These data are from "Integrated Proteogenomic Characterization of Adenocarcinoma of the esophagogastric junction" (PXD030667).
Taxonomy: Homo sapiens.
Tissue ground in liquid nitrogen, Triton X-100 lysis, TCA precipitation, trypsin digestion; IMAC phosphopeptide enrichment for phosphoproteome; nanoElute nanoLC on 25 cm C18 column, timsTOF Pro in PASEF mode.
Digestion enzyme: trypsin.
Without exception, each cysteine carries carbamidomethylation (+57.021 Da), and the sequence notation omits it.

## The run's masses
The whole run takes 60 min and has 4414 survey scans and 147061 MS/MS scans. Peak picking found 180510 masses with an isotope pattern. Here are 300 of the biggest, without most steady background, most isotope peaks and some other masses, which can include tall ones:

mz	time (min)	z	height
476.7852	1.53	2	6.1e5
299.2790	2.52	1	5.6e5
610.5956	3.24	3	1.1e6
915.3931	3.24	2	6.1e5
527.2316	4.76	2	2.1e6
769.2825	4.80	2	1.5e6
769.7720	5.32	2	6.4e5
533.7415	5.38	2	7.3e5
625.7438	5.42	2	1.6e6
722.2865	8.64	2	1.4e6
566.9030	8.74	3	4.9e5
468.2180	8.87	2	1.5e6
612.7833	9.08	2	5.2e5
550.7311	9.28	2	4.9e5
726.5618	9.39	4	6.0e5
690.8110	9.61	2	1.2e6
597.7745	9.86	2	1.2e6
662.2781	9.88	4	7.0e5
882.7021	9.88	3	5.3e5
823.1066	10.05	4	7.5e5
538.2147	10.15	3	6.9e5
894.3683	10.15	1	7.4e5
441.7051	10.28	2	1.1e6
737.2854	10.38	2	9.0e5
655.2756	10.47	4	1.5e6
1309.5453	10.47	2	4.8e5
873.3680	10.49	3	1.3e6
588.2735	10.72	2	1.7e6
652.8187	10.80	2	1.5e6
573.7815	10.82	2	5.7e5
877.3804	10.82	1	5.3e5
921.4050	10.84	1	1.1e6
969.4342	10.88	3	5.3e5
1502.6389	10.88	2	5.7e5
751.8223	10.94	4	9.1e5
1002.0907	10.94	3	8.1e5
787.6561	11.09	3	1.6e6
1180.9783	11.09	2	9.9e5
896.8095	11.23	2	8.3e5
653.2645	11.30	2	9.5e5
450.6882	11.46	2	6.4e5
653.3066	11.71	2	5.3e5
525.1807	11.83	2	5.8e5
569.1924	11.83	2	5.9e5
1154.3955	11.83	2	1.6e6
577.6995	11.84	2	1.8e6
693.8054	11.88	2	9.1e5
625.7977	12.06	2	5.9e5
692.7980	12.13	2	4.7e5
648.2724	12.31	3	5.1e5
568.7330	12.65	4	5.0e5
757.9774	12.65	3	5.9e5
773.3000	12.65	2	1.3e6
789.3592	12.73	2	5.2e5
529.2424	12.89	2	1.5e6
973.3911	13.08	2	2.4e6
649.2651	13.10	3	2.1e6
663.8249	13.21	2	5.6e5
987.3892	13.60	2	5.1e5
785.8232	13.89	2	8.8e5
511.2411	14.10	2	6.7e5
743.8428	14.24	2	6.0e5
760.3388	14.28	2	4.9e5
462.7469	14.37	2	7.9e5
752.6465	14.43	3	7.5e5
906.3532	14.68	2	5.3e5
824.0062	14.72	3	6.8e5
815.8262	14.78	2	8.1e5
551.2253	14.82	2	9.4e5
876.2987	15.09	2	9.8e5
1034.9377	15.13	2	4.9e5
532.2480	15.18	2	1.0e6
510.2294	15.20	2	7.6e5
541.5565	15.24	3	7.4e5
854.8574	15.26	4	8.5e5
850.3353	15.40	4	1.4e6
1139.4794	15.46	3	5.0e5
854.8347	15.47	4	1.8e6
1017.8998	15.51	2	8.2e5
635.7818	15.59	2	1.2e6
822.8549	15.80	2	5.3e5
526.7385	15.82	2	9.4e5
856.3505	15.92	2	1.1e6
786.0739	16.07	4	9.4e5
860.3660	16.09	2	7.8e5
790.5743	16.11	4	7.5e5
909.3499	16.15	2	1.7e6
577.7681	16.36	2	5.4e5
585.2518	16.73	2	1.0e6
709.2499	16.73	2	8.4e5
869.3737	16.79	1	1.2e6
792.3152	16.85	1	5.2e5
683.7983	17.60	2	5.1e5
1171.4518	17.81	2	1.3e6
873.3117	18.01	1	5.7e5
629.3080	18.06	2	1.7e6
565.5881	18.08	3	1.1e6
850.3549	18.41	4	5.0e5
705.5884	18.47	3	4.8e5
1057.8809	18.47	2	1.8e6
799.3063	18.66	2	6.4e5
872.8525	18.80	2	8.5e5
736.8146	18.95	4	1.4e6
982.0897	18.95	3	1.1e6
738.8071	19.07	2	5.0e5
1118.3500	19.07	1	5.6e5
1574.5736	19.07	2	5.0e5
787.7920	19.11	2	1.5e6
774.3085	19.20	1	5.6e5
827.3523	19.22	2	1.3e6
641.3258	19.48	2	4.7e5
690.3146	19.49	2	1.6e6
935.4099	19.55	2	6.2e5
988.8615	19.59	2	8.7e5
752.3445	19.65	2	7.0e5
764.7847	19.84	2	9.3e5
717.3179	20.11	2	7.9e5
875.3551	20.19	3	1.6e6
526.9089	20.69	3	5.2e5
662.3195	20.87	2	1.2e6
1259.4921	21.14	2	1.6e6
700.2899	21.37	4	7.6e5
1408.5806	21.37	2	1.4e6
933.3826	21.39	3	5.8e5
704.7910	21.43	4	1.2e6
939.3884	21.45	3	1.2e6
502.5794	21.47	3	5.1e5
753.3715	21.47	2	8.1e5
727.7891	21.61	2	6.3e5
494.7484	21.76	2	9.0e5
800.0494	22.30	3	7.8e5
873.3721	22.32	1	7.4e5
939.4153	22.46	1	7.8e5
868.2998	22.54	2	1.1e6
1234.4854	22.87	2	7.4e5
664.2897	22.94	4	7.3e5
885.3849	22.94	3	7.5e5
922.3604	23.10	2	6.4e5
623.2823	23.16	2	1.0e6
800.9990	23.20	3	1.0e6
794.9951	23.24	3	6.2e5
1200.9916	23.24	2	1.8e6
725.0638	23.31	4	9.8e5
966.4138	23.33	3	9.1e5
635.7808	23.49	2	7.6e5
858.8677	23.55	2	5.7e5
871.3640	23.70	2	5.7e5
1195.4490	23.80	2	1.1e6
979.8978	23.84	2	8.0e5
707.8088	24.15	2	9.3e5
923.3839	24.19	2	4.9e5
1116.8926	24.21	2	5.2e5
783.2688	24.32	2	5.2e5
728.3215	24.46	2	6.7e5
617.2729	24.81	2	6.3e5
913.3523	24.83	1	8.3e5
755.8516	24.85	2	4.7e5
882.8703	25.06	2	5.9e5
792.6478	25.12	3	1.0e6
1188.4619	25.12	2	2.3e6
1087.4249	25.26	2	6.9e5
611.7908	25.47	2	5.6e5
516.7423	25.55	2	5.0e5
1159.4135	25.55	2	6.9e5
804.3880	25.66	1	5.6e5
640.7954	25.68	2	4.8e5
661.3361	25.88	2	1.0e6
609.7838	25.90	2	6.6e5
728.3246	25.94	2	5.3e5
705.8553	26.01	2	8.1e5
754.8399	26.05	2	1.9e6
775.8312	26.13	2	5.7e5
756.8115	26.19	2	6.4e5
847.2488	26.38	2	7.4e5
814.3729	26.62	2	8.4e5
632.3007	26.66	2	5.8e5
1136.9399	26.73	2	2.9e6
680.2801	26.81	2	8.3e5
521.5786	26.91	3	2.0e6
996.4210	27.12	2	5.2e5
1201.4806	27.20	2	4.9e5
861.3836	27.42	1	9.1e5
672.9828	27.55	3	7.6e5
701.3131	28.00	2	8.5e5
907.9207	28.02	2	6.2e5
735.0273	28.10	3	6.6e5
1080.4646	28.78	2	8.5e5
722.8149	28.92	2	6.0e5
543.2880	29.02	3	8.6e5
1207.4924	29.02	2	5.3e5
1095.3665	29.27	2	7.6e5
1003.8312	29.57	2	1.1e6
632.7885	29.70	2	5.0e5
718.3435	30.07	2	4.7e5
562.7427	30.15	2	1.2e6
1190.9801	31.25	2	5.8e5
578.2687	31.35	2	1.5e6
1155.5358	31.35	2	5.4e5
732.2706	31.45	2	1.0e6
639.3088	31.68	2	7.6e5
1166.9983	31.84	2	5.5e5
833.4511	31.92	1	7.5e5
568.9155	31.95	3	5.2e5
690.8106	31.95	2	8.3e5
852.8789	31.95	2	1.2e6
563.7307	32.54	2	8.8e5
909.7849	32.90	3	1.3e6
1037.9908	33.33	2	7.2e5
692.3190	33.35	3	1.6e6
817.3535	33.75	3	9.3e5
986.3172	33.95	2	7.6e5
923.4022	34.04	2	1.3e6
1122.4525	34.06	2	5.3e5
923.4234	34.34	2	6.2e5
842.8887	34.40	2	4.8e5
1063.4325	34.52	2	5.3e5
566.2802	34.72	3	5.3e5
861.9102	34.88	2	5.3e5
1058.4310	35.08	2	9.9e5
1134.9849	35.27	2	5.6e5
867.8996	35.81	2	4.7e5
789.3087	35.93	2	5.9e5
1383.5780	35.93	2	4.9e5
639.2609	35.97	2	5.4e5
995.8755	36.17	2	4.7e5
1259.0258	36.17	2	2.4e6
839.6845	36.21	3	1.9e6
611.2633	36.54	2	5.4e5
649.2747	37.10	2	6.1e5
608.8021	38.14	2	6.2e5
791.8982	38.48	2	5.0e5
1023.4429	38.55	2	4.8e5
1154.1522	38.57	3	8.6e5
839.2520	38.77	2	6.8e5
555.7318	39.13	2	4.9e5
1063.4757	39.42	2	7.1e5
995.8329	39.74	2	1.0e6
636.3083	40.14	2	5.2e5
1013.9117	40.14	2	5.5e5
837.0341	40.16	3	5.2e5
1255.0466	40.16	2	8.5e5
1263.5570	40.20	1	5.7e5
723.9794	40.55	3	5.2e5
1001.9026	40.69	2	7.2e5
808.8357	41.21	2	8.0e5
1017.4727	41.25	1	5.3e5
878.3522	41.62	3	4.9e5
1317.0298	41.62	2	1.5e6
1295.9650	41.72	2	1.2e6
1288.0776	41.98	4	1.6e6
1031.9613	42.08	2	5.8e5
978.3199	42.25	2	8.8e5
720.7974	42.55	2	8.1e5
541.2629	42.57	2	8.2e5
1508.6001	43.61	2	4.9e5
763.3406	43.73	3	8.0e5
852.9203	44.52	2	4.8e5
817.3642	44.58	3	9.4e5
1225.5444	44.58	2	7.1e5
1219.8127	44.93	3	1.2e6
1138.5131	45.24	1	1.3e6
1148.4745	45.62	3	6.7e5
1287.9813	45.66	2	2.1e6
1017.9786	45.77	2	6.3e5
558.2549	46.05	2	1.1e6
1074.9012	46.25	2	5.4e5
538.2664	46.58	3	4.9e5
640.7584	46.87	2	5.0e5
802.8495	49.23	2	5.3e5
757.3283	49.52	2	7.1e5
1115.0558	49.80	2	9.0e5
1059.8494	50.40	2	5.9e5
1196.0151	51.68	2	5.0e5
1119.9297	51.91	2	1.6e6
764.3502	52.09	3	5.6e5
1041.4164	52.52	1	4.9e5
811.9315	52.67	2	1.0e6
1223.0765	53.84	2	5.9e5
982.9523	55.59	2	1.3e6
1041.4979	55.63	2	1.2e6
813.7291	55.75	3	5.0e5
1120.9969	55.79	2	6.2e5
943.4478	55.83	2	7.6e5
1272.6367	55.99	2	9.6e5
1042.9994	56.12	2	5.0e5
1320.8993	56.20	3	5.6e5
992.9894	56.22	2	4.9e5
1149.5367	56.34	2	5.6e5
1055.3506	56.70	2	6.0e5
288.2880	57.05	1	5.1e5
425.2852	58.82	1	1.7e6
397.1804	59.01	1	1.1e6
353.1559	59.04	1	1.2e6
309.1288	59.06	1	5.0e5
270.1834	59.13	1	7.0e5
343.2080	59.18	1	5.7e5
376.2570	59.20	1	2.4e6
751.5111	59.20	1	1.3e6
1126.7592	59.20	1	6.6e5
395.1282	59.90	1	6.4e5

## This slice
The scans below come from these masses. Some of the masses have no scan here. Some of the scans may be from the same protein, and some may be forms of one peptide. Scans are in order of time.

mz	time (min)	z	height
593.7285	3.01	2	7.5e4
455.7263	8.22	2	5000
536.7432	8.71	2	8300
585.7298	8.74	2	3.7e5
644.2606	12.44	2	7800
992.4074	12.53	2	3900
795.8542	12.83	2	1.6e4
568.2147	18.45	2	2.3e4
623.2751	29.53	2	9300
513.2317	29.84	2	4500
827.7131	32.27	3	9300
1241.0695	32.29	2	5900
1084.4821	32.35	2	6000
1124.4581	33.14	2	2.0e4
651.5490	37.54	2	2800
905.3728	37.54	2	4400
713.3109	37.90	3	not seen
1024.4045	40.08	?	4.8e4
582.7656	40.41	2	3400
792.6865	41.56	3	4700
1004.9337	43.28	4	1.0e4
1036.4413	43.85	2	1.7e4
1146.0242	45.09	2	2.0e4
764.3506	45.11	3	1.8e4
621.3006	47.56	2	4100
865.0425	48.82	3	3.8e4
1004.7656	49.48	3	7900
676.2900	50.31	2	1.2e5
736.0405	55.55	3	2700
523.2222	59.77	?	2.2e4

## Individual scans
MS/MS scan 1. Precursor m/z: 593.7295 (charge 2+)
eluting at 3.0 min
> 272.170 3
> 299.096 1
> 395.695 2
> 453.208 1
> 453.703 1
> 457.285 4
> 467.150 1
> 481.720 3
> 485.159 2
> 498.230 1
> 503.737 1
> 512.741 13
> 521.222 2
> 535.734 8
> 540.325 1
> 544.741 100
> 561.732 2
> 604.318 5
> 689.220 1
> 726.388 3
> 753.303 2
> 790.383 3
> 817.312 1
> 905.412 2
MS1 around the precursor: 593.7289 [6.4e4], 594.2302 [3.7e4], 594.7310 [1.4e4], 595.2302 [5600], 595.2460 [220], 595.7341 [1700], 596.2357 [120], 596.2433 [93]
Potential peptides:
1. GS[+79.9663]GDGEM[+15.9949]GKPR 99%
From: GDP-mannose 4,6 dehydratase (GMDS, O60547)
Marked peaks:
272.170 y2+
299.096 b4-H3PO4+
395.695 y7++
453.208 y8++
457.285 y4+
481.720 y9++
485.159 b6-H3PO4+
540.325 y5-CH4SO+
544.741 prec-H3PO4++
561.732 prec-CH4SO++
604.318 y5+
689.220 b8-H3PO4+
726.388 y7-CH4SO+
790.383 y7+
817.312 b9-H3PO4+
905.412 y8+

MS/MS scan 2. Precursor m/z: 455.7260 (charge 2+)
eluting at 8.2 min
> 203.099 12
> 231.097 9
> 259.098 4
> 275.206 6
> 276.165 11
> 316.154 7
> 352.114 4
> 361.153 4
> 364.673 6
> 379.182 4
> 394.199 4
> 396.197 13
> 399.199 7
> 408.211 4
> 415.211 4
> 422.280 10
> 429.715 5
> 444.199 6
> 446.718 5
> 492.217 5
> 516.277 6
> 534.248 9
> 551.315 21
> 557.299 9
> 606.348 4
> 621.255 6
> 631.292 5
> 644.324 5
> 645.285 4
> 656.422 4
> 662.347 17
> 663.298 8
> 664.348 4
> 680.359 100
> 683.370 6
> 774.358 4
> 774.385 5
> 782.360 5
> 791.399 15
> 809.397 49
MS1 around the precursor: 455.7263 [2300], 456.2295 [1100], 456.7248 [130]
Potential peptides:
1. TEEEFKK 90%
From: Protein disulfide-isomerase A3 (PDIA3, P30101) (or a close relative)
Marked peaks:
203.099 a2+
231.097 b2+
275.206 y2+
276.165 y4++
396.197 y6-H2O++
422.280 y3+
446.718 prec-H2O++
551.315 y4+
662.347 y5-H2O+
680.359 y5+
791.399 y6-H2O+
809.397 y6+

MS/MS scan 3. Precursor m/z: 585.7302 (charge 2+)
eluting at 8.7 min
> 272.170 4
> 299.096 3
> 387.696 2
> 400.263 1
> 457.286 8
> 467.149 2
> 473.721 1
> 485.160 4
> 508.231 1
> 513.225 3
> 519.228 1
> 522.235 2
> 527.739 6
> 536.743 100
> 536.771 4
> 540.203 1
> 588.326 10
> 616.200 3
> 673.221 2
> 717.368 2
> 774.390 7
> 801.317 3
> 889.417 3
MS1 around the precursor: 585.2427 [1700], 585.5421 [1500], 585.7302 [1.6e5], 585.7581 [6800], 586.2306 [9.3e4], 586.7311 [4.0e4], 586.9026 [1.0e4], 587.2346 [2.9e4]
Against scan 1, the neutral mass is about 16.00 Da lighter. Recurring here: scan 1's y2+ and y4+. Moved by the same mass, divided by the ion's charge: scan 1's y5+ to 588.326, y7+ to 774.390, y7++ to 387.696, y8+ to 889.417, y9++ to 473.721.
Potential peptides:
1. GS[+79.9663]GDGEMGKPR 99%
From: GDP-mannose 4,6 dehydratase (GMDS, O60547)
Marked peaks:
272.170 y2+
299.096 b4-H3PO4+
387.696 y7++
400.263 y3+
457.286 y4+
473.721 y9++
485.160 b6-H3PO4+
508.231 y10-H3PO4++
536.743 prec-H3PO4++
588.326 y5+
616.200 b7-H3PO4+
673.221 b8-H3PO4+
717.368 y6+
774.390 y7+
801.317 b9-H3PO4+
889.417 y8+

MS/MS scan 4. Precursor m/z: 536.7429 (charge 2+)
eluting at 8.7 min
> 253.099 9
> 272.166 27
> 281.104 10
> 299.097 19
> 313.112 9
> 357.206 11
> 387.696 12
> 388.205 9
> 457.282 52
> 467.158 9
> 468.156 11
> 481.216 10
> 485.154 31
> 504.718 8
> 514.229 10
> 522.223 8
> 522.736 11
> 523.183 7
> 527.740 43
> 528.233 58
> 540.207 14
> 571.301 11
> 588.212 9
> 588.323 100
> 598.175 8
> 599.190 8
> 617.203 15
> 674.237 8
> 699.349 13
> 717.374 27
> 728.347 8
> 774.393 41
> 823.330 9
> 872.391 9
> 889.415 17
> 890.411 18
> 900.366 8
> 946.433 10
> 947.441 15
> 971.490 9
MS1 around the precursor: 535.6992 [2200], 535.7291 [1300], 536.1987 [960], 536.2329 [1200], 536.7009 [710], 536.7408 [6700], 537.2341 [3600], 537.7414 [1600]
Relative to scan 3, this peptide measures about 97.97 Da lighter. Recurring here: that scan's y2+, y4+, y5+, y6+, y7+, y7++ and y8+.
Potential peptides:
1. GS[-18.0106]GDGEMGKPR 85%
2. none of these 15%
From: GDP-mannose 4,6 dehydratase (GMDS, O60547)
Marked peaks:
272.166 y2+
299.097 b4+
387.696 y7++
457.282 y4+
467.158 b6-H2O+
485.154 b6+
527.740 prec-H2O++
528.233 prec-NH3++
571.301 y5-NH3+
588.323 y5+
699.349 y6-H2O+
717.374 y6+
774.393 y7+
872.391 y8-NH3+
889.415 y8+
890.411 y8+ iso1
946.433 y9+

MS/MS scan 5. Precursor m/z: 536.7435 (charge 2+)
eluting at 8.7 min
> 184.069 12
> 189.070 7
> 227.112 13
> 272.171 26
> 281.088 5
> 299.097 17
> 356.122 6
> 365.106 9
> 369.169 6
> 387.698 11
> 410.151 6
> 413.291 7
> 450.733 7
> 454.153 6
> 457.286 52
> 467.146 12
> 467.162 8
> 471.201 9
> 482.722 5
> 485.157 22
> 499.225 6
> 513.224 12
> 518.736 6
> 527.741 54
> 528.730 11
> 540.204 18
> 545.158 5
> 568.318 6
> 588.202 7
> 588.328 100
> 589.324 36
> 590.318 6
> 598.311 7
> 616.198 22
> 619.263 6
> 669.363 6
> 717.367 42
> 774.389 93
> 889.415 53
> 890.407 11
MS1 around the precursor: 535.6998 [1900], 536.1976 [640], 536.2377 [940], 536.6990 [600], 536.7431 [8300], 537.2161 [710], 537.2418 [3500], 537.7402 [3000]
Same precursor as scan 4 and at about the same time. Shared peaks include scan 4's b6+, y2+, y4+, y5+, y6+, y7+, y7++ and y8+.
Potential peptides:
1. GS[-18.0106]GDGEMGKPR 85%
2. none of these 15%
From: GDP-mannose 4,6 dehydratase (GMDS, O60547)
Marked peaks:
184.069 b3+
189.070 int. MG
272.171 y2+
281.088 b4-H2O+
299.097 b4+
356.122 b5+
387.698 y7++
457.286 y4+
467.146 b6-H2O+
485.157 b6+
499.225 y10-H2O++
527.741 prec-H2O++
588.202 a7+
588.328 y5+
616.198 b7+
717.367 y6+
774.389 y7+
889.415 y8+

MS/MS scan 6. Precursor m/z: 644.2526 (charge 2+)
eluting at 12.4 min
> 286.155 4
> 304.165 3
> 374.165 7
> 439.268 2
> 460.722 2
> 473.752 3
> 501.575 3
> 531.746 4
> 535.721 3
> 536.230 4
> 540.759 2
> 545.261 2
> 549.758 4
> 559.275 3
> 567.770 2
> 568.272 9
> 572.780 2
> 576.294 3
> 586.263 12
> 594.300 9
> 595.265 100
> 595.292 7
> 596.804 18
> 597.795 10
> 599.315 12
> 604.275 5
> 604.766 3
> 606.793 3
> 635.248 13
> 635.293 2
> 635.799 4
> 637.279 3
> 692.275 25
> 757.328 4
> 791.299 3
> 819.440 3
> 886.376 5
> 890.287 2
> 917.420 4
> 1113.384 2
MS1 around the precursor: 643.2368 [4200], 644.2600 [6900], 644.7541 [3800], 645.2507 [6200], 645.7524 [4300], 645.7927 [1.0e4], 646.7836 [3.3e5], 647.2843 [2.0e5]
Potential peptides:
1. ERICS[+79.9663]EEER 99%
From: MICOS complex subunit MIC19 (CHCHD3, Q9NX63)
Marked peaks:
286.155 b2+
304.165 y2+
559.275 b4+
595.265 prec-H3PO4++
635.248 prec-H2O++
757.328 b6-H3PO4+
791.299 y6-H3PO4+
886.376 b7-H3PO4+
1113.384 b8+

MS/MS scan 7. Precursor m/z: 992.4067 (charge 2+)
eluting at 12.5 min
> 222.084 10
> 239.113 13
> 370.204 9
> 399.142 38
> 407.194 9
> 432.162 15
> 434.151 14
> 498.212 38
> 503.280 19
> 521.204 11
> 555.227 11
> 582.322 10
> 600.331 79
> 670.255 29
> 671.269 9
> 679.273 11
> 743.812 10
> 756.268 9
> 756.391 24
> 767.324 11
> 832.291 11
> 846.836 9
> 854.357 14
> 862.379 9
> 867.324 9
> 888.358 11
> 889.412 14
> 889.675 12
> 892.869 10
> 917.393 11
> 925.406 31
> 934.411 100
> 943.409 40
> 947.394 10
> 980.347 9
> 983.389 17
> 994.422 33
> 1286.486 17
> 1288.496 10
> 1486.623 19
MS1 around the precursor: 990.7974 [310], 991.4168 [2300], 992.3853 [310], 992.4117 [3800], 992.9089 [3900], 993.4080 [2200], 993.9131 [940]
Potential peptides:
1. THCVGDSQSSASS[+79.9663]PPATSK 95%
From: Zinc finger protein 335 (ZNF335, Q9H4Z2)
Marked peaks:
239.113 b2+
399.142 b3+
498.212 b4+
503.280 y5+
521.204 b10-H2O++
555.227 b5+
582.322 y6-H2O+
600.331 y6+
670.255 b6+
743.812 y15++
756.391 y8-H3PO4+
767.324 y7+
854.357 y8+
867.324 b8-H2O+
925.406 y9+
943.409 prec-H3PO4++
983.389 prec-H2O++
994.422 y10-H2O+
1286.486 b13-H3PO4+
1486.623 y15+

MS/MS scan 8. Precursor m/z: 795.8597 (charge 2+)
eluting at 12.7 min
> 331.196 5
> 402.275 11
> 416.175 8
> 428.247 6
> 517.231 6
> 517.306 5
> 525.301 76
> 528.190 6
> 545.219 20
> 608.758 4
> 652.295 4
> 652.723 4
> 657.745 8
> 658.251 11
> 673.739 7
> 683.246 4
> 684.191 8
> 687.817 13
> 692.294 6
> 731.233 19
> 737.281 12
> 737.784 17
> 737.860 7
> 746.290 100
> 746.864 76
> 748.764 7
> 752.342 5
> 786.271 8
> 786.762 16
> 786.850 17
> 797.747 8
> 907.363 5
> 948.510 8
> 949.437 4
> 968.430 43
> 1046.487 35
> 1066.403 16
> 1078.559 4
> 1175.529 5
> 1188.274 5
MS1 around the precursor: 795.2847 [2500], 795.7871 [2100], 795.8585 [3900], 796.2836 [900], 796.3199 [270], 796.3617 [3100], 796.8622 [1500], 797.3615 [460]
Potential peptides: no reliable match

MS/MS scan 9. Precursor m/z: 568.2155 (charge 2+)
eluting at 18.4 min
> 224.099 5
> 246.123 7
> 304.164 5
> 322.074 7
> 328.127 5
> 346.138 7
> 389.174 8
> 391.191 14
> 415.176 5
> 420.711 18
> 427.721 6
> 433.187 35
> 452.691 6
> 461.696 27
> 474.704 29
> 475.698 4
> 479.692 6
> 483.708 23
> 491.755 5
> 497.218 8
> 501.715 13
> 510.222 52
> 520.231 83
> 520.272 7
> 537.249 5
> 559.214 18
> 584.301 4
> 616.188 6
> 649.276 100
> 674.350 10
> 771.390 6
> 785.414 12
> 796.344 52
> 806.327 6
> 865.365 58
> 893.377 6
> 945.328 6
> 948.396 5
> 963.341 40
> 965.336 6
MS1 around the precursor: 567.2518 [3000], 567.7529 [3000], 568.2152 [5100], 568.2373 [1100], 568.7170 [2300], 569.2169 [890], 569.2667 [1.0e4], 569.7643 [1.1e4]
Potential peptides:
1. ATS[+79.9663]FEESER 99%
From: Rho GTPase-activating protein 29 (ARHGAP29, Q52LW3)
Marked peaks:
304.164 y2+
322.074 b3-H2O+
391.191 y3+
433.187 y7-H3PO4++
483.708 y8-H3PO4++
520.231 y4+
559.214 prec-H2O++
649.276 y5+
796.344 y6+
865.365 y7-H3PO4+
945.328 y7-H2O+
963.341 y7+

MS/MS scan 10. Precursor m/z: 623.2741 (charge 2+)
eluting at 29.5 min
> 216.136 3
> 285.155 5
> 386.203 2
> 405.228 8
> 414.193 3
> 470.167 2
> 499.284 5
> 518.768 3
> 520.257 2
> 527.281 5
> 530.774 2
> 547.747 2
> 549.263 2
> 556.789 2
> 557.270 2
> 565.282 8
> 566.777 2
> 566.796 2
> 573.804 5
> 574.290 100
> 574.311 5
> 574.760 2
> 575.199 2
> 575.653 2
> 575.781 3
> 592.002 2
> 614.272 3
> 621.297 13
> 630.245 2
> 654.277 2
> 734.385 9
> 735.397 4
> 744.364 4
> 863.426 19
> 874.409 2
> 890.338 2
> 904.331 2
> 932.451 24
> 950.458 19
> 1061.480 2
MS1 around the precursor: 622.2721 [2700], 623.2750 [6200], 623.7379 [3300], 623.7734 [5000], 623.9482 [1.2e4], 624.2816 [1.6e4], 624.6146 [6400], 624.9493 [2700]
Potential peptides:
1. SKS[+79.9663]EITDMVR 75%
2. S[+79.9663]KSEITDMVR 25%
Localization is not certain.
From: Type II inositol 1,4,5-trisphosphate 5-phosphatase (INPP5B, P32019)
Marked peaks, taking the likeliest candidate:
216.136 b2+
285.155 b3-H3PO4+
405.228 y3+
414.193 b4-H3PO4+
520.257 y4+
527.281 b5-H3PO4+
530.774 y9-H3PO4++
574.290 prec-H3PO4++
614.272 prec-H2O++
621.297 y5+
734.385 y6+
863.426 y7+
874.409 b8-H3PO4+
932.451 y8-H3PO4+

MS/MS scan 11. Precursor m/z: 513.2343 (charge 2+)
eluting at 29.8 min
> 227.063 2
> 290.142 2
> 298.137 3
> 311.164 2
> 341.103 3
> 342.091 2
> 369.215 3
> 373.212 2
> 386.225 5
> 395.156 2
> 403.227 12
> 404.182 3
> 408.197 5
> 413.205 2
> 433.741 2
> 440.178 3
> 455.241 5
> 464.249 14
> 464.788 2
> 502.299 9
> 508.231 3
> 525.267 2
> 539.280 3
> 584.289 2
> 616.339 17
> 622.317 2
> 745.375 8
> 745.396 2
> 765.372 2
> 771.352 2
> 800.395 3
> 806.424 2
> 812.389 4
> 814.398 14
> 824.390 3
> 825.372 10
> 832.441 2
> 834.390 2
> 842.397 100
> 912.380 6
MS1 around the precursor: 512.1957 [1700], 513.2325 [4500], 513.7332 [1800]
Potential peptides:
1. LS[+79.9663]ENVIDR 99%
From: MICOS complex subunit MIC19 (CHCHD3, Q9NX63)
Marked peaks:
290.142 y2+
403.227 y3+
464.249 prec-H3PO4++
502.299 y4+
525.267 b5-H3PO4+
616.339 y5+
745.375 y6+
814.398 y7-H3PO4+
912.380 y7+

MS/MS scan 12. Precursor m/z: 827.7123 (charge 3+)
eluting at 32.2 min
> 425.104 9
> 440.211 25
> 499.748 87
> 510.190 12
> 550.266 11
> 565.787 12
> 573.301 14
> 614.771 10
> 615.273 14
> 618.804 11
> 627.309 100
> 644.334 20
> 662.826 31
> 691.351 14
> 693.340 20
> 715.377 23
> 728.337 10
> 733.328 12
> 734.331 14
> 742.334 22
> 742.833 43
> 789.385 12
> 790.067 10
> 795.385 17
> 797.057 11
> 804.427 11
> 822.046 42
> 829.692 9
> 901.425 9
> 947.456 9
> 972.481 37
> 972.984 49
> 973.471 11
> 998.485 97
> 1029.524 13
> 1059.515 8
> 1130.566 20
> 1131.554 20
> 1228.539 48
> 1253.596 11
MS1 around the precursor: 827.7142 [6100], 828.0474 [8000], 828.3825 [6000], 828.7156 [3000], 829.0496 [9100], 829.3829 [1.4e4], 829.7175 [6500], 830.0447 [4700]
Potential peptides:
1. S[+79.9663]AGELPAAHTAAAPGTPGEAAETPAR 90%
From: SH2B adapter protein 3 (SH2B3, Q9UQQ2)
Marked peaks:
425.104 b4+
440.211 b5-H3PO4+
499.748 y10++
550.266 y11++
565.787 b13-H3PO4++
573.301 y5+
614.771 b13++
615.273 b13++ iso1
618.804 y13-NH3++
627.309 y13++
644.334 y6+
662.826 y14++
693.340 b16-H3PO4++
715.377 y7+
733.328 b16-H2O++
742.334 b16++
822.046 prec-NH3+++
901.425 y9+
972.481 y21++
972.984 y21++ iso1
998.485 y10+
1059.515 b12-H3PO4+
1130.566 b13-H3PO4+
1228.539 b13+
1253.596 y13+

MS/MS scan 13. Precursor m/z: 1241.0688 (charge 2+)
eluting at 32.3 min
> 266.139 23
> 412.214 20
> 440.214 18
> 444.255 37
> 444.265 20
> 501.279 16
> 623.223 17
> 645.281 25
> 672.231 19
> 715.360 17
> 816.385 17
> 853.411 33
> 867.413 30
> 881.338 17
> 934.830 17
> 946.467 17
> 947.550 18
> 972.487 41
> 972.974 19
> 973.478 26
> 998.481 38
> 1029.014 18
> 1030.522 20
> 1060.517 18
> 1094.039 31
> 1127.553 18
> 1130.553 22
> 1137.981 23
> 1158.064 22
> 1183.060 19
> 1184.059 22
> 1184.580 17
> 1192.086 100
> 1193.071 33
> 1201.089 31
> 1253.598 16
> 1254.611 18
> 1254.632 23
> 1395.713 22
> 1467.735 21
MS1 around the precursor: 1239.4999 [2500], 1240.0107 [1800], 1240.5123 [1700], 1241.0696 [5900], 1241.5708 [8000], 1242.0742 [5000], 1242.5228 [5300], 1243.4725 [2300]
The same neutral mass as scan 12, at another charge and at about the same time. The peaks in common include that scan's y7+, y10+, y13+ and y21++.
Potential peptides:
1. S[+79.9663]AGELPAAHTAAAPGTPGEAAETPAR 90%
From: SH2B adapter protein 3 (SH2B3, Q9UQQ2)
Marked peaks:
440.214 b5-H3PO4+
444.255 y4+
715.360 y7+
816.385 b9-H3PO4+
972.487 y21++
998.481 y10+
1029.014 y22++
1130.553 b13-H3PO4+
1192.086 prec-H3PO4++
1253.598 y13+
1254.611 y13+ iso1
1395.713 y15+

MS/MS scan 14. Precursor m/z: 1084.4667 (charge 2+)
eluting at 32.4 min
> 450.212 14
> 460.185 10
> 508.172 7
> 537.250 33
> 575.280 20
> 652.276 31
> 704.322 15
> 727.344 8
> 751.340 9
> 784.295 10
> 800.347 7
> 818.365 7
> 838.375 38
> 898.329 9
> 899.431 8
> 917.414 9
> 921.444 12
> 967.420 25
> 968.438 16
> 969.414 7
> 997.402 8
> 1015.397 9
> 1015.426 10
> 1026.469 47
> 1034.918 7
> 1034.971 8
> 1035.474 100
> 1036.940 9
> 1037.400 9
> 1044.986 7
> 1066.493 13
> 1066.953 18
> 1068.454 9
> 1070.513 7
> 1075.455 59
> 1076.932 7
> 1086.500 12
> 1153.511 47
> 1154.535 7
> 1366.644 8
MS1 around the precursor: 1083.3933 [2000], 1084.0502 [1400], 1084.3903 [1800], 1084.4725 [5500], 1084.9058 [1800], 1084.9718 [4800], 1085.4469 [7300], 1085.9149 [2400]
Potential peptides:
1. ETKS[+79.9663]FENVSVESVDSSSEK 85%
2. ET[+79.9663]KSFENVSVESVDSSSEK 15%
Localization is not certain.
From: Rho GTPase-activating protein 29 (ARHGAP29, Q52LW3)
Marked peaks, taking the likeliest candidate:
450.212 y4+
508.172 b4-H2O+
537.250 y5+
575.280 b5-H3PO4+
652.276 y6+
704.322 b6-H3PO4+
751.340 y7+
784.295 b6-H2O+
818.365 b7-H3PO4+
838.375 y8+
898.329 b7-H2O+
967.420 y9+
969.414 y17++
997.402 b8-H2O+
1015.426 b8+
1035.474 prec-H3PO4++
1066.493 y10+
1075.455 prec-H2O++
1153.511 y11+
1366.644 y13+

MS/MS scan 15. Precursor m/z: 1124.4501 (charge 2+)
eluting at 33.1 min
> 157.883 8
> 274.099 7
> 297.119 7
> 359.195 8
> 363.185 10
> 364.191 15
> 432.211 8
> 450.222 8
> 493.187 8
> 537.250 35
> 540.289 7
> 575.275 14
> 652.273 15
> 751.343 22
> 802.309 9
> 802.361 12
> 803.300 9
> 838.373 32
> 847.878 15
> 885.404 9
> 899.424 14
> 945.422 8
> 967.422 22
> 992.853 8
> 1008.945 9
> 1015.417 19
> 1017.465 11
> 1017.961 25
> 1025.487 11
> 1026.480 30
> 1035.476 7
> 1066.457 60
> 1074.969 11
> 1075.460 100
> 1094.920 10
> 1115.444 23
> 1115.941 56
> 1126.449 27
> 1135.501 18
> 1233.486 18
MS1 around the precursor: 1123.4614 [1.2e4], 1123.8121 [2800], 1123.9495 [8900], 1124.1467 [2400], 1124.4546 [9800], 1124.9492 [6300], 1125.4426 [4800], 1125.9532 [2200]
Relative to scan 14, the neutral mass is about 79.97 Da heavier. Shared peaks include scan 14's b8+, y4+, y5+, y6+, y7+, y8+ and y9+. Shifted by that mass: scan 14's y11+ to 1233.486.
Potential peptides:
1. ETKS[+79.9663]FENVS[+79.9663]VESVDSSSEK 90%
2. ET[+79.9663]KSFENVS[+79.9663]VESVDSSSEK 10%
Localization is not certain.
From: Rho GTPase-activating protein 29 (ARHGAP29, Q52LW3)
Marked peaks, taking the likeliest candidate:
359.195 b3+
363.185 y3+
432.211 y4-H2O+
450.222 y4+
537.250 y5+
575.275 b5-H3PO4+
652.273 y6+
751.343 y7+
802.309 b6+
838.373 y8+
967.422 y9+
1015.417 b8+
1075.460 prec-H3PO4++
1115.444 prec-H2O++
1115.941 prec-NH3++
1135.501 y11-H3PO4+
1233.486 y11+

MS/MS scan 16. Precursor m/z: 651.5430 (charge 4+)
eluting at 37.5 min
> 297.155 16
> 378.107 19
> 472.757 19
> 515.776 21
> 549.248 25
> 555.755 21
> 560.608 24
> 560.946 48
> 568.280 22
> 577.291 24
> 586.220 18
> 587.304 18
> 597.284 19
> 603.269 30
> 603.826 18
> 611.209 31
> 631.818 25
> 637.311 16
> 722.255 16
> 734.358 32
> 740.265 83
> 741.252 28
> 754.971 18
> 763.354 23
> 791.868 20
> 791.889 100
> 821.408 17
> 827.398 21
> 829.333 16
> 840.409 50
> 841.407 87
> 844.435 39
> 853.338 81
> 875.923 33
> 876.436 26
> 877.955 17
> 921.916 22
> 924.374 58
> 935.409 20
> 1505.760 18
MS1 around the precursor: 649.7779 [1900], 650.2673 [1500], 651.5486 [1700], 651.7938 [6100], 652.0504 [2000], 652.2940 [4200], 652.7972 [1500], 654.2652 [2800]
Potential peptides:
1. ARS[+79.9663]SEELAPPRPPGPCSFQHFR 50%
2. ARSS[+79.9663]EELAPPRPPGPCSFQHFR 40%
Localization is not certain.
From: SH2B adapter protein 3 (SH2B3, Q9UQQ2)
Marked peaks, taking the likeliest candidate:
378.107 b3-NH3+
560.608 y14+++
587.304 y4+
611.209 b5+
722.255 b6-H2O+
734.358 y12-H2O++
740.265 b6+
763.354 b14++
791.889 y13++
821.408 y6+
840.409 y14++
853.338 b7+
875.923 y15++
924.374 b8+
935.409 b17++

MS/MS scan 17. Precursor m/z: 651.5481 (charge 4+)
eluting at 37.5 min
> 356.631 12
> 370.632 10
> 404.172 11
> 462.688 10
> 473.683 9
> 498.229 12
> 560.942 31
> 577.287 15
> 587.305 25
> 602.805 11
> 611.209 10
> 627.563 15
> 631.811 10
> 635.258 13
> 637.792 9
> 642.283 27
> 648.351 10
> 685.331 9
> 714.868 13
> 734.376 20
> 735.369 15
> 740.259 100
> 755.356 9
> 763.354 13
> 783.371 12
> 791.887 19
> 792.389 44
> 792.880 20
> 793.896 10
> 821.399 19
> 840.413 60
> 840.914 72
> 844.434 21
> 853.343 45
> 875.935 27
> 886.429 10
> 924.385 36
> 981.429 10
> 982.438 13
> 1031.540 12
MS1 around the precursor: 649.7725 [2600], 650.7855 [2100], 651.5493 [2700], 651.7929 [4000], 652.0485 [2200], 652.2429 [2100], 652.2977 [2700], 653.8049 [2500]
Potential peptides:
1. ARS[+79.9663]SEELAPPRPPGPCSFQHFR 50%
2. ARSS[+79.9663]EELAPPRPPGPCSFQHFR 45%
Localization is not certain.
From: SH2B adapter protein 3 (SH2B3, Q9UQQ2)
Marked peaks, taking the likeliest candidate:
370.632 b6++
462.688 b8++
587.305 y4+
611.209 b5+
637.792 b11++
642.283 b6-H3PO4+
734.376 y5+
740.259 b6+
755.356 b7-H3PO4+
763.354 b14++
783.371 y13-NH3++
791.887 y13++
821.399 y6+
840.413 y14++
840.914 y14++ iso1
853.343 b7+
875.935 y15++
886.429 b17-H3PO4++
924.385 b8+
981.429 y7+
982.438 y7+ iso1

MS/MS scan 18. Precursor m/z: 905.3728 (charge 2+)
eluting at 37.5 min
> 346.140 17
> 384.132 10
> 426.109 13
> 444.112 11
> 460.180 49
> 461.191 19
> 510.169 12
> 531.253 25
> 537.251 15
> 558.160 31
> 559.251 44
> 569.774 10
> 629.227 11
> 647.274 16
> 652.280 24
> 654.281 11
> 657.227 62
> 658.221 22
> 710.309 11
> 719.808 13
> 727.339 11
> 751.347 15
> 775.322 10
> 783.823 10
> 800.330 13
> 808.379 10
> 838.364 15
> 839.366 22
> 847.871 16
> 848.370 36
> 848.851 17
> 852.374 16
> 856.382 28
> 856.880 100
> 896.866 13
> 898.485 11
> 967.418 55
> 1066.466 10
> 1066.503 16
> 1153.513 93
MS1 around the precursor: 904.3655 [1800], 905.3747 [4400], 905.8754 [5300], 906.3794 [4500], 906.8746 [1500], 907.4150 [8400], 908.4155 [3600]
Against scan 14, this peptide measures about 358.19 Da lighter. Shared peaks include that scan's y5+, y6+, y7+, y8+, y9+, y10+ and y11+. Moved by the same mass: that scan's b8+ to 657.227 (b5+ here).
Potential peptides:
1. S[+79.9663]FENVSVESVDSSSEK 99%
From: Rho GTPase-activating protein 29 (ARHGAP29, Q52LW3)
Marked peaks:
346.140 b3-H3PO4+
426.109 b3-H2O+
444.112 b3+
460.180 b4-H3PO4+
537.251 y5+
558.160 b4+
559.251 b5-H3PO4+
652.280 y6+
657.227 b5+
751.347 y7+
838.364 y8+
856.382 prec-H3PO4++
896.866 prec-NH3++
967.418 y9+
1066.503 y10+
1153.513 y11+

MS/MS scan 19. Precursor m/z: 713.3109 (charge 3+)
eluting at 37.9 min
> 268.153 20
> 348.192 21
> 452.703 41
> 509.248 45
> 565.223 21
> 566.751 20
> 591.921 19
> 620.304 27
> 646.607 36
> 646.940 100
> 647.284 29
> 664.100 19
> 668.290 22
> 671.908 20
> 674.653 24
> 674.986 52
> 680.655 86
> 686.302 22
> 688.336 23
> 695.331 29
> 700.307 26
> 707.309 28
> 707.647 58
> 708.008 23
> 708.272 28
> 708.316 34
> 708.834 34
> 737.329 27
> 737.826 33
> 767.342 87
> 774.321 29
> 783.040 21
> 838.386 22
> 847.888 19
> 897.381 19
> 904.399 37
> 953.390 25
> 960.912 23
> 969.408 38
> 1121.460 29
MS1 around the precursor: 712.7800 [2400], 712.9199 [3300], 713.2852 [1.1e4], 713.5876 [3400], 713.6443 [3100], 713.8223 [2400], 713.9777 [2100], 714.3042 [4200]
Potential peptides:
1. SLFFS[+79.9663]SKEDIHTSESESK 55%
2. SLFFSS[+79.9663]KEDIHTSESESK 30%
Localization is not certain.
From: Rho GTPase-activating protein 29 (ARHGAP29, Q52LW3)
Marked peaks, taking the likeliest candidate:
348.192 b3+
452.703 y8++
509.248 y9++
566.751 y10++
646.607 y16+++
680.655 prec-H3PO4+++
686.302 b11++
695.331 y12++
707.309 prec-H2O+++
707.647 prec-NH3+++
767.342 y7+
904.399 y8+
960.912 y16-NH3++
969.408 y16++
1121.460 b9+

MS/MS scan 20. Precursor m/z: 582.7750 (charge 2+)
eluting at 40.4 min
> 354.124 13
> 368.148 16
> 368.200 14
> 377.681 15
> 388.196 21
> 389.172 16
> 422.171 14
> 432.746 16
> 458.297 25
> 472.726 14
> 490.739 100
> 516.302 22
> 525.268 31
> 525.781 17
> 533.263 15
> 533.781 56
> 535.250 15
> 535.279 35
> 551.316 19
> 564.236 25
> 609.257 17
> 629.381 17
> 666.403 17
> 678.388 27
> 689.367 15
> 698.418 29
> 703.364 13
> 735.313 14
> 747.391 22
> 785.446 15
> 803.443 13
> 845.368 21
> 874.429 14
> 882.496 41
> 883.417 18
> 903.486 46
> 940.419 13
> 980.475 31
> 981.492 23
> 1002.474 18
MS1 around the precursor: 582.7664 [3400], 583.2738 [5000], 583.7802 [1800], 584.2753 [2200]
Potential peptides:
1. YGVS[+79.9663]GYPTLK 99%
From: Protein disulfide-isomerase A3 (PDIA3, P30101)
Marked peaks:
458.297 y4+
472.726 y8++
533.781 prec-H3PO4++
609.257 b6-H3PO4+
678.388 y6+
747.391 y7-H3PO4+
845.368 y7+
903.486 y9-H3PO4+

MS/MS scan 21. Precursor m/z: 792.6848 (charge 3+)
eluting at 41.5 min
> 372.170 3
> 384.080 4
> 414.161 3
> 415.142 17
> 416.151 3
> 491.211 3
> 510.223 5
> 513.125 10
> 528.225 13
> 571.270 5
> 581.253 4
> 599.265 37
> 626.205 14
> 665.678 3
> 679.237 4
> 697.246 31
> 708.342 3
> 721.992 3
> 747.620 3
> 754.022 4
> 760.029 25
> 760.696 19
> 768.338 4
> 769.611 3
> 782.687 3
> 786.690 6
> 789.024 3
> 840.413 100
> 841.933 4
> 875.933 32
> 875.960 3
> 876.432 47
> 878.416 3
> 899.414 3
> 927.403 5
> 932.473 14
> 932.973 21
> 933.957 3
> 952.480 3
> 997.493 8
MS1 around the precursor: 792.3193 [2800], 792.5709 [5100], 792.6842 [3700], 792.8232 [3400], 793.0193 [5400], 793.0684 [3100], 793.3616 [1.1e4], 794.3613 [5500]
Potential peptides:
1. SS[+79.9663]EELAPPRPPGPCSFQHFR 30%
2. S[+79.9663]SEELAPPRPPGPCSFQHFR 30%
3. none of these 40%
Localization is not certain.
From: SH2B adapter protein 3 (SH2B3, Q9UQQ2), if the peptide is right
Marked peaks, taking the likeliest candidate:
384.080 b3+
415.142 b4-H3PO4+
513.125 b4+
528.225 b5-H3PO4+
599.265 b6-H3PO4+
626.205 b5+
679.237 b6-H2O+
697.246 b6+
760.029 prec-H3PO4+++
786.690 prec-H2O+++
840.413 y14++
875.933 y15++
876.432 y15++ iso1
932.473 y16++
932.973 y16++ iso1

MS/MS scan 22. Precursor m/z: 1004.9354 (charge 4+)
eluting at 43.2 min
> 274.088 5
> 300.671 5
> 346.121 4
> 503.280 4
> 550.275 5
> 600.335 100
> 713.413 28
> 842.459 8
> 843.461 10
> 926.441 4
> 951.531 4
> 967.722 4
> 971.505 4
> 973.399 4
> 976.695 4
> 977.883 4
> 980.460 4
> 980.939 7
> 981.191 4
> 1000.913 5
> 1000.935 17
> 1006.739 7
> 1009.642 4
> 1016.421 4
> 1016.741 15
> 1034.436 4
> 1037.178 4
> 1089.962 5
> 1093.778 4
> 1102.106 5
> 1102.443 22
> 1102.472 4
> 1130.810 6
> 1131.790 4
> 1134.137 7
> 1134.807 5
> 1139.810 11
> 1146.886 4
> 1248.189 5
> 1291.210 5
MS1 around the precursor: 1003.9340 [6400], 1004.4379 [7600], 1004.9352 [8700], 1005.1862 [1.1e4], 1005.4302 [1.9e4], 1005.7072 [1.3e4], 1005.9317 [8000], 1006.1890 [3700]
Potential peptides: not identified

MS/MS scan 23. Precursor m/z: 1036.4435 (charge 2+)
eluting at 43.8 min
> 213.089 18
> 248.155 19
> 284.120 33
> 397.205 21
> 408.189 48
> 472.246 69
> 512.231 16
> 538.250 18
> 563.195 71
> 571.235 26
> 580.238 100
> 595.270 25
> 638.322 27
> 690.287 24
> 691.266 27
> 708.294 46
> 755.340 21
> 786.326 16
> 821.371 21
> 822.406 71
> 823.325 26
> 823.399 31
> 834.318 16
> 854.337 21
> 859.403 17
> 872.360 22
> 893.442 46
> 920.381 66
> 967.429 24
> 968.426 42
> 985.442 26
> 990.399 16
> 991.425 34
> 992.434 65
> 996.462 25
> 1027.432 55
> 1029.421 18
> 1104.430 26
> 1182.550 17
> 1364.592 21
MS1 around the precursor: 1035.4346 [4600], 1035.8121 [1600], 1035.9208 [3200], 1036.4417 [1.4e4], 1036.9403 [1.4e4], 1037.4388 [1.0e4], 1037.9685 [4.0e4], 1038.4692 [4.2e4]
Potential peptides:
1. YY[+79.9663]RPTEVDFLQGDCTK 80%
2. YYRPT[+79.9663]EVDFLQGDCTK 5%
3. none of these 15%
Localization is not certain.
From: GDP-mannose 4,6 dehydratase (GMDS, O60547)
Marked peaks, taking the likeliest candidate:
248.155 y2+
408.189 y3+
563.195 b3+
580.238 y5+
690.287 y6-H2O+
691.266 y6-NH3+
708.294 y6+
755.340 y13++
821.371 y7+
968.426 y8+
1027.432 prec-H2O++
1104.430 b8+
1182.550 y10+
1364.592 b10+

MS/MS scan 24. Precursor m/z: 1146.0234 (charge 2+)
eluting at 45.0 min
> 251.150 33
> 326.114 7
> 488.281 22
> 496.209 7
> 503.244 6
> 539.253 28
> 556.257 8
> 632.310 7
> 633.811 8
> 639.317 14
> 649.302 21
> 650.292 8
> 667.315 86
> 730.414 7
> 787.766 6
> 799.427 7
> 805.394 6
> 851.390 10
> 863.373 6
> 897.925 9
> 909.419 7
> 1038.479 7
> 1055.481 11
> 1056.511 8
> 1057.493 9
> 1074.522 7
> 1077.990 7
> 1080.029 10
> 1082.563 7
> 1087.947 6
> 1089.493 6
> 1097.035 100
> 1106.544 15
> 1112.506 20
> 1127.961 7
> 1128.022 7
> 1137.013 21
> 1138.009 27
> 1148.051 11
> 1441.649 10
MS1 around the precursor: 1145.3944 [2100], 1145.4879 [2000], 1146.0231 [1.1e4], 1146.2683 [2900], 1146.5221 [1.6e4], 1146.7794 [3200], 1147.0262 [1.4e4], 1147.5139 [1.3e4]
Potential peptides:
1. HLNSSQPSGFGPANS[+79.9663]LEDVVR 90%
From: Rho GTPase-activating protein 29 (ARHGAP29, Q52LW3)
Marked peaks:
251.150 b2+
488.281 y4+
539.253 b5+
639.317 a6+
649.302 b6-H2O+
650.292 b6-NH3+
667.315 b6+
730.414 y6+
799.427 y7-H3PO4+
851.390 b8+
1055.481 b10+
1097.035 prec-H3PO4++
1112.506 b11+
1137.013 prec-H2O++

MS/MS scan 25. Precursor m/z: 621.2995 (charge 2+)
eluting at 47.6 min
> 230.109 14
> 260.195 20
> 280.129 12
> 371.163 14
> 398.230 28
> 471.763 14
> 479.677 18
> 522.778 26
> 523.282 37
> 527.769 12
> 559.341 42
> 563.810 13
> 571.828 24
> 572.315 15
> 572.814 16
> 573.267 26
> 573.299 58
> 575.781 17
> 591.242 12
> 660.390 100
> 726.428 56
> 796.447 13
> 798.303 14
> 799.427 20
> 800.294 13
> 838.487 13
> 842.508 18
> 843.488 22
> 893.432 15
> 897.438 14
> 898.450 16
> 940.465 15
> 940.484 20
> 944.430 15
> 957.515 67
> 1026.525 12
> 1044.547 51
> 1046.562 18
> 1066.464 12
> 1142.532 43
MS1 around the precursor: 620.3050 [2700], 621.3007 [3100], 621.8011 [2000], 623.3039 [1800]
Potential peptides:
1. VSDS[+79.9663]LTDLALK 99%
From: Activating signal cointegrator 1 complex subunit 3 (ASCC3, Q8N3C0)
Marked peaks:
260.195 y2+
371.163 b4-H3PO4+
522.778 y10-H3PO4++
559.341 y5+
572.315 prec-H3PO4++
572.814 prec-H3PO4++ iso1
660.390 y6+
798.303 b7+
842.508 y8-H3PO4+
940.484 y8+
957.515 y9-H3PO4+
1044.547 y10-H3PO4+
1142.532 y10+

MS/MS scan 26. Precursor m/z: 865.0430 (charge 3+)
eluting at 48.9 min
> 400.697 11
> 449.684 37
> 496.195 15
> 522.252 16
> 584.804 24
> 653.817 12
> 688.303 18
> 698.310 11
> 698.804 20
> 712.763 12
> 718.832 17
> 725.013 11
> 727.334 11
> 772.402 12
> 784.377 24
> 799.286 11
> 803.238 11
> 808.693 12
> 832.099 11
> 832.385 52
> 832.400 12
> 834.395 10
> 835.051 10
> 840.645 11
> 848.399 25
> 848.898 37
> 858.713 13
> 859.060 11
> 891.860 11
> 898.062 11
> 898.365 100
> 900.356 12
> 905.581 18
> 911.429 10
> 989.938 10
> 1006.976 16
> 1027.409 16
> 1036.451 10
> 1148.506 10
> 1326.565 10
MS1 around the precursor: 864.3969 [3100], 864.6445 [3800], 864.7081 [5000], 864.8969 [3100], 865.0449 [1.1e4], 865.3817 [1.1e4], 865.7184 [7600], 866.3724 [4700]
Potential peptides:
1. GLESTEAEMHIPSALEPSTSSS[+79.9663]PR 30%
2. GLESTEAEMHIPSALEPSTSS[+79.9663]SPR 10%
3. GLESTEAEMHIPSALEPSTS[+79.9663]SSPR 10%
4. none of these 50%
Localization is not certain.
From: SH2B adapter protein 3 (SH2B3, Q9UQQ2), if the peptide is right
Marked peaks, taking the likeliest candidate:
400.697 y8-H3PO4++
449.684 y8++
698.310 y13++
727.334 b14++
832.400 prec-H3PO4+++
848.399 b16++
848.898 b16++ iso1
898.365 y8+
1027.409 y9+

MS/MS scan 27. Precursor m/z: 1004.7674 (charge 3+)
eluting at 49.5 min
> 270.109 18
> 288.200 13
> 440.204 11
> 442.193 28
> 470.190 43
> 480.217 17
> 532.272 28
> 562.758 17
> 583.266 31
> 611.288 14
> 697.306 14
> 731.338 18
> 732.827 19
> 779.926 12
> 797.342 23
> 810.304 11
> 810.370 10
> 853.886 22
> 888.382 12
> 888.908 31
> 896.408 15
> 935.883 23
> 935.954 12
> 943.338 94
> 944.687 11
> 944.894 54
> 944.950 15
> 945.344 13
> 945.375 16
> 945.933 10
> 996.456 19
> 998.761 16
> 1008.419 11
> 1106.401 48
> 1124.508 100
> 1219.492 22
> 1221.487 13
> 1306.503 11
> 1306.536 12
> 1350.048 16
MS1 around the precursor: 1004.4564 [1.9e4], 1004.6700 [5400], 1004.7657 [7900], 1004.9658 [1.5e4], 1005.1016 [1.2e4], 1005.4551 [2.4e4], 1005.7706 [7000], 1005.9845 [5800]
Potential peptides:
1. DVTPGHNFQGAPGDAELSLYDS[+79.9663]EEDIR 85%
2. DVTPGHNFQGAPGDAELSLY[+79.9663]DSEEDIR 5%
Localization is not certain.
From: Solute carrier family 26 member 9 (SLC26A9, Q7LBE3)
Marked peaks, taking the likeliest candidate:
270.109 int. PGD
288.200 y2+
470.190 int. PGDAE
532.272 y4+
562.758 b11++
583.266 int. PGDAEL
611.288 b12++
697.306 b14++
732.827 b15++
797.342 b16++
810.304 y6-H2O+
853.886 b17++
888.908 b18-NH3++
935.883 y16-H2O++
943.338 y7+
944.894 y16++
944.950 b19-H2O++
996.456 b9+
998.761 prec-H2O+++
1008.419 y8-H3PO4+
1106.401 y8+
1124.508 b11+
1219.492 y9+
1306.536 y10+

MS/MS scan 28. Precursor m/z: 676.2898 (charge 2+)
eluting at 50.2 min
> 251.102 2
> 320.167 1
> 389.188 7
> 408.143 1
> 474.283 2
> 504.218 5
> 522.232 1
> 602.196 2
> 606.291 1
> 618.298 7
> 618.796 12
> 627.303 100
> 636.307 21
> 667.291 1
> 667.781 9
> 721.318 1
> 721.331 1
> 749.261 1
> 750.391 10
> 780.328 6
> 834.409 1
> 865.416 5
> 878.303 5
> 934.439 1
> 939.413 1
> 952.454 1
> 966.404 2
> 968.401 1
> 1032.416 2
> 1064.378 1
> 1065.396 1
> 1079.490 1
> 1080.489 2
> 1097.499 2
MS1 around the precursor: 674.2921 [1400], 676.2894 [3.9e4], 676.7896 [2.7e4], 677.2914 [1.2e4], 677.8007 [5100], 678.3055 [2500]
Potential peptides:
1. RYS[+79.9663]DFEWLR 99%
From: Sorting nexin-3 (SNX3, O60493)
Marked peaks:
320.167 b2+
389.188 b3-H3PO4+
474.283 y3+
504.218 b4-H3PO4+
602.196 b4+
627.303 prec-H3PO4++
667.291 prec-H2O++
667.781 prec-NH3++
749.261 b5+
750.391 y5+
780.328 b6-H3PO4+
865.416 y6+
878.303 b6+
934.439 y7-H3PO4+
966.404 b7-H3PO4+
1032.416 y7+
1064.378 b7+
1079.490 b8-H3PO4+
1097.499 y8-H3PO4+

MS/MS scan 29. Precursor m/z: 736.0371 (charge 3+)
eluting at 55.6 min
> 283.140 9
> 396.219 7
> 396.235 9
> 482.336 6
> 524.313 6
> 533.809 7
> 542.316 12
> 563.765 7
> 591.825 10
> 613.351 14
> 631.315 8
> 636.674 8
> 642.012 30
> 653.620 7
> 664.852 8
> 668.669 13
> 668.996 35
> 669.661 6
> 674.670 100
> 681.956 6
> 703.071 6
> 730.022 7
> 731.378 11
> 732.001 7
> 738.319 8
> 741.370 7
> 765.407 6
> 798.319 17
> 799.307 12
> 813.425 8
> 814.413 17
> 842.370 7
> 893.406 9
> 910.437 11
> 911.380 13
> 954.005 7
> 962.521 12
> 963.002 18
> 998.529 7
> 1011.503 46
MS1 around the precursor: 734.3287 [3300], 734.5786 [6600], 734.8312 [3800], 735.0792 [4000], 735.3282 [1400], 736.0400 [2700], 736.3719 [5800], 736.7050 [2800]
Potential peptides:
1. ALPGQLKPFETLLS[+79.9663]QNQGGK 90%
From: Glutathione S-transferase P (GSTP1, P09211)
Marked peaks:
591.825 b11++
631.315 y6+
674.670 y18+++
798.319 y7+
813.425 y8-H3PO4+
962.521 y18-H3PO4++
1011.503 y18++

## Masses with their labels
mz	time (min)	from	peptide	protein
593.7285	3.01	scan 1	GS[+79.9663]GDGEM[+15.9949]GKPR	GMDS
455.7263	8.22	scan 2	TEEEFKK	PDIA3 (or a close relative)
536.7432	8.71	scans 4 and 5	GS[-18.0106]GDGEMGKPR	GMDS
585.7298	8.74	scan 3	GS[+79.9663]GDGEMGKPR	GMDS
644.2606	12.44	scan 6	ERICS[+79.9663]EEER	CHCHD3
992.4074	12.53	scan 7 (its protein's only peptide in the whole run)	THCVGDSQSSASS[+79.9663]PPATSK	ZNF335 (rests on one peptide)
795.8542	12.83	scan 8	unlabelled	-
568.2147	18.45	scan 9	ATS[+79.9663]FEESER	ARHGAP29
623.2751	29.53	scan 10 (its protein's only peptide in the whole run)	SKS[+79.9663]EITDMVR (site uncertain)	INPP5B (rests on one peptide)
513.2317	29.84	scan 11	LS[+79.9663]ENVIDR	CHCHD3
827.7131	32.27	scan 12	S[+79.9663]AGELPAAHTAAAPGTPGEAAETPAR	SH2B3
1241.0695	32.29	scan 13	S[+79.9663]AGELPAAHTAAAPGTPGEAAETPAR	SH2B3
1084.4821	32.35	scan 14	ETKS[+79.9663]FENVSVESVDSSSEK (site uncertain)	ARHGAP29
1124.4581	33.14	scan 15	ETKS[+79.9663]FENVS[+79.9663]VESVDSSSEK (site uncertain)	ARHGAP29
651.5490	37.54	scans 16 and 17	ARS[+79.9663]SEELAPPRPPGPCSFQHFR (site uncertain)	SH2B3
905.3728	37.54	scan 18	S[+79.9663]FENVSVESVDSSSEK	ARHGAP29
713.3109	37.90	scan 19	SLFFS[+79.9663]SKEDIHTSESESK (site uncertain)	ARHGAP29
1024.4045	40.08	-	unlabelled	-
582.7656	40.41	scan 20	YGVS[+79.9663]GYPTLK	PDIA3
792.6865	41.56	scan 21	SS[+79.9663]EELAPPRPPGPCSFQHFR (only a guess)	SH2B3, if the peptide is right
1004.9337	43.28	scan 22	unlabelled	-
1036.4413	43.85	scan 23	YY[+79.9663]RPTEVDFLQGDCTK (site uncertain)	GMDS
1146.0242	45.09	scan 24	HLNSSQPSGFGPANS[+79.9663]LEDVVR	ARHGAP29
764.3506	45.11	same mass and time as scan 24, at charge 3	HLNSSQPSGFGPANS[+79.9663]LEDVVR	ARHGAP29
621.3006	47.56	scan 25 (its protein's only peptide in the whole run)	VSDS[+79.9663]LTDLALK	ASCC3 (rests on one peptide)
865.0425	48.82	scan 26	GLESTEAEMHIPSALEPSTSSS[+79.9663]PR (only a guess)	SH2B3, if the peptide is right
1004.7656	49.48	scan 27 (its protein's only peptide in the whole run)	DVTPGHNFQGAPGDAELSLYDS[+79.9663]EEDIR (site uncertain)	SLC26A9 (rests on one peptide)
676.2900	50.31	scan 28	RYS[+79.9663]DFEWLR	SNX3
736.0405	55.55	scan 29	ALPGQLKPFETLLS[+79.9663]QNQGGK	GSTP1
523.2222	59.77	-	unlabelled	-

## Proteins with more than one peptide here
- Scans 1, 3, 4, 5 and 23: 2 peptides of GDP-mannose 4,6 dehydratase (GMDS, O60547). These scans cover residues 13-23 and 323-338 of its 372 residues.
- Scans 2 and 20: 2 peptides of Protein disulfide-isomerase A3 (PDIA3, P30101). These scans cover residues 95-104 and 141-147 of its 505 residues. 1 of the peptides could also come from a close relative.
- Scans 6 and 11: 2 peptides of MICOS complex subunit MIC19 (CHCHD3, Q9NX63). These scans cover residues 28-35 and 109-117 of its 227 residues.
- Scans 9, 14, 15, 18, 19 and 24: 5 peptides of Rho GTPase-activating protein 29 (ARHGAP29, Q52LW3). These scans cover residues 168-186, 485-505, 925-942 and 947-955 of its 1261 residues.
- Scans 12, 13, 16 and 17: 2 peptides of SH2B adapter protein 3 (SH2B3, Q9UQQ2). These scans cover residues 118-139 and 150-175 of its 575 residues. Scans 21 and 26 may belong here too.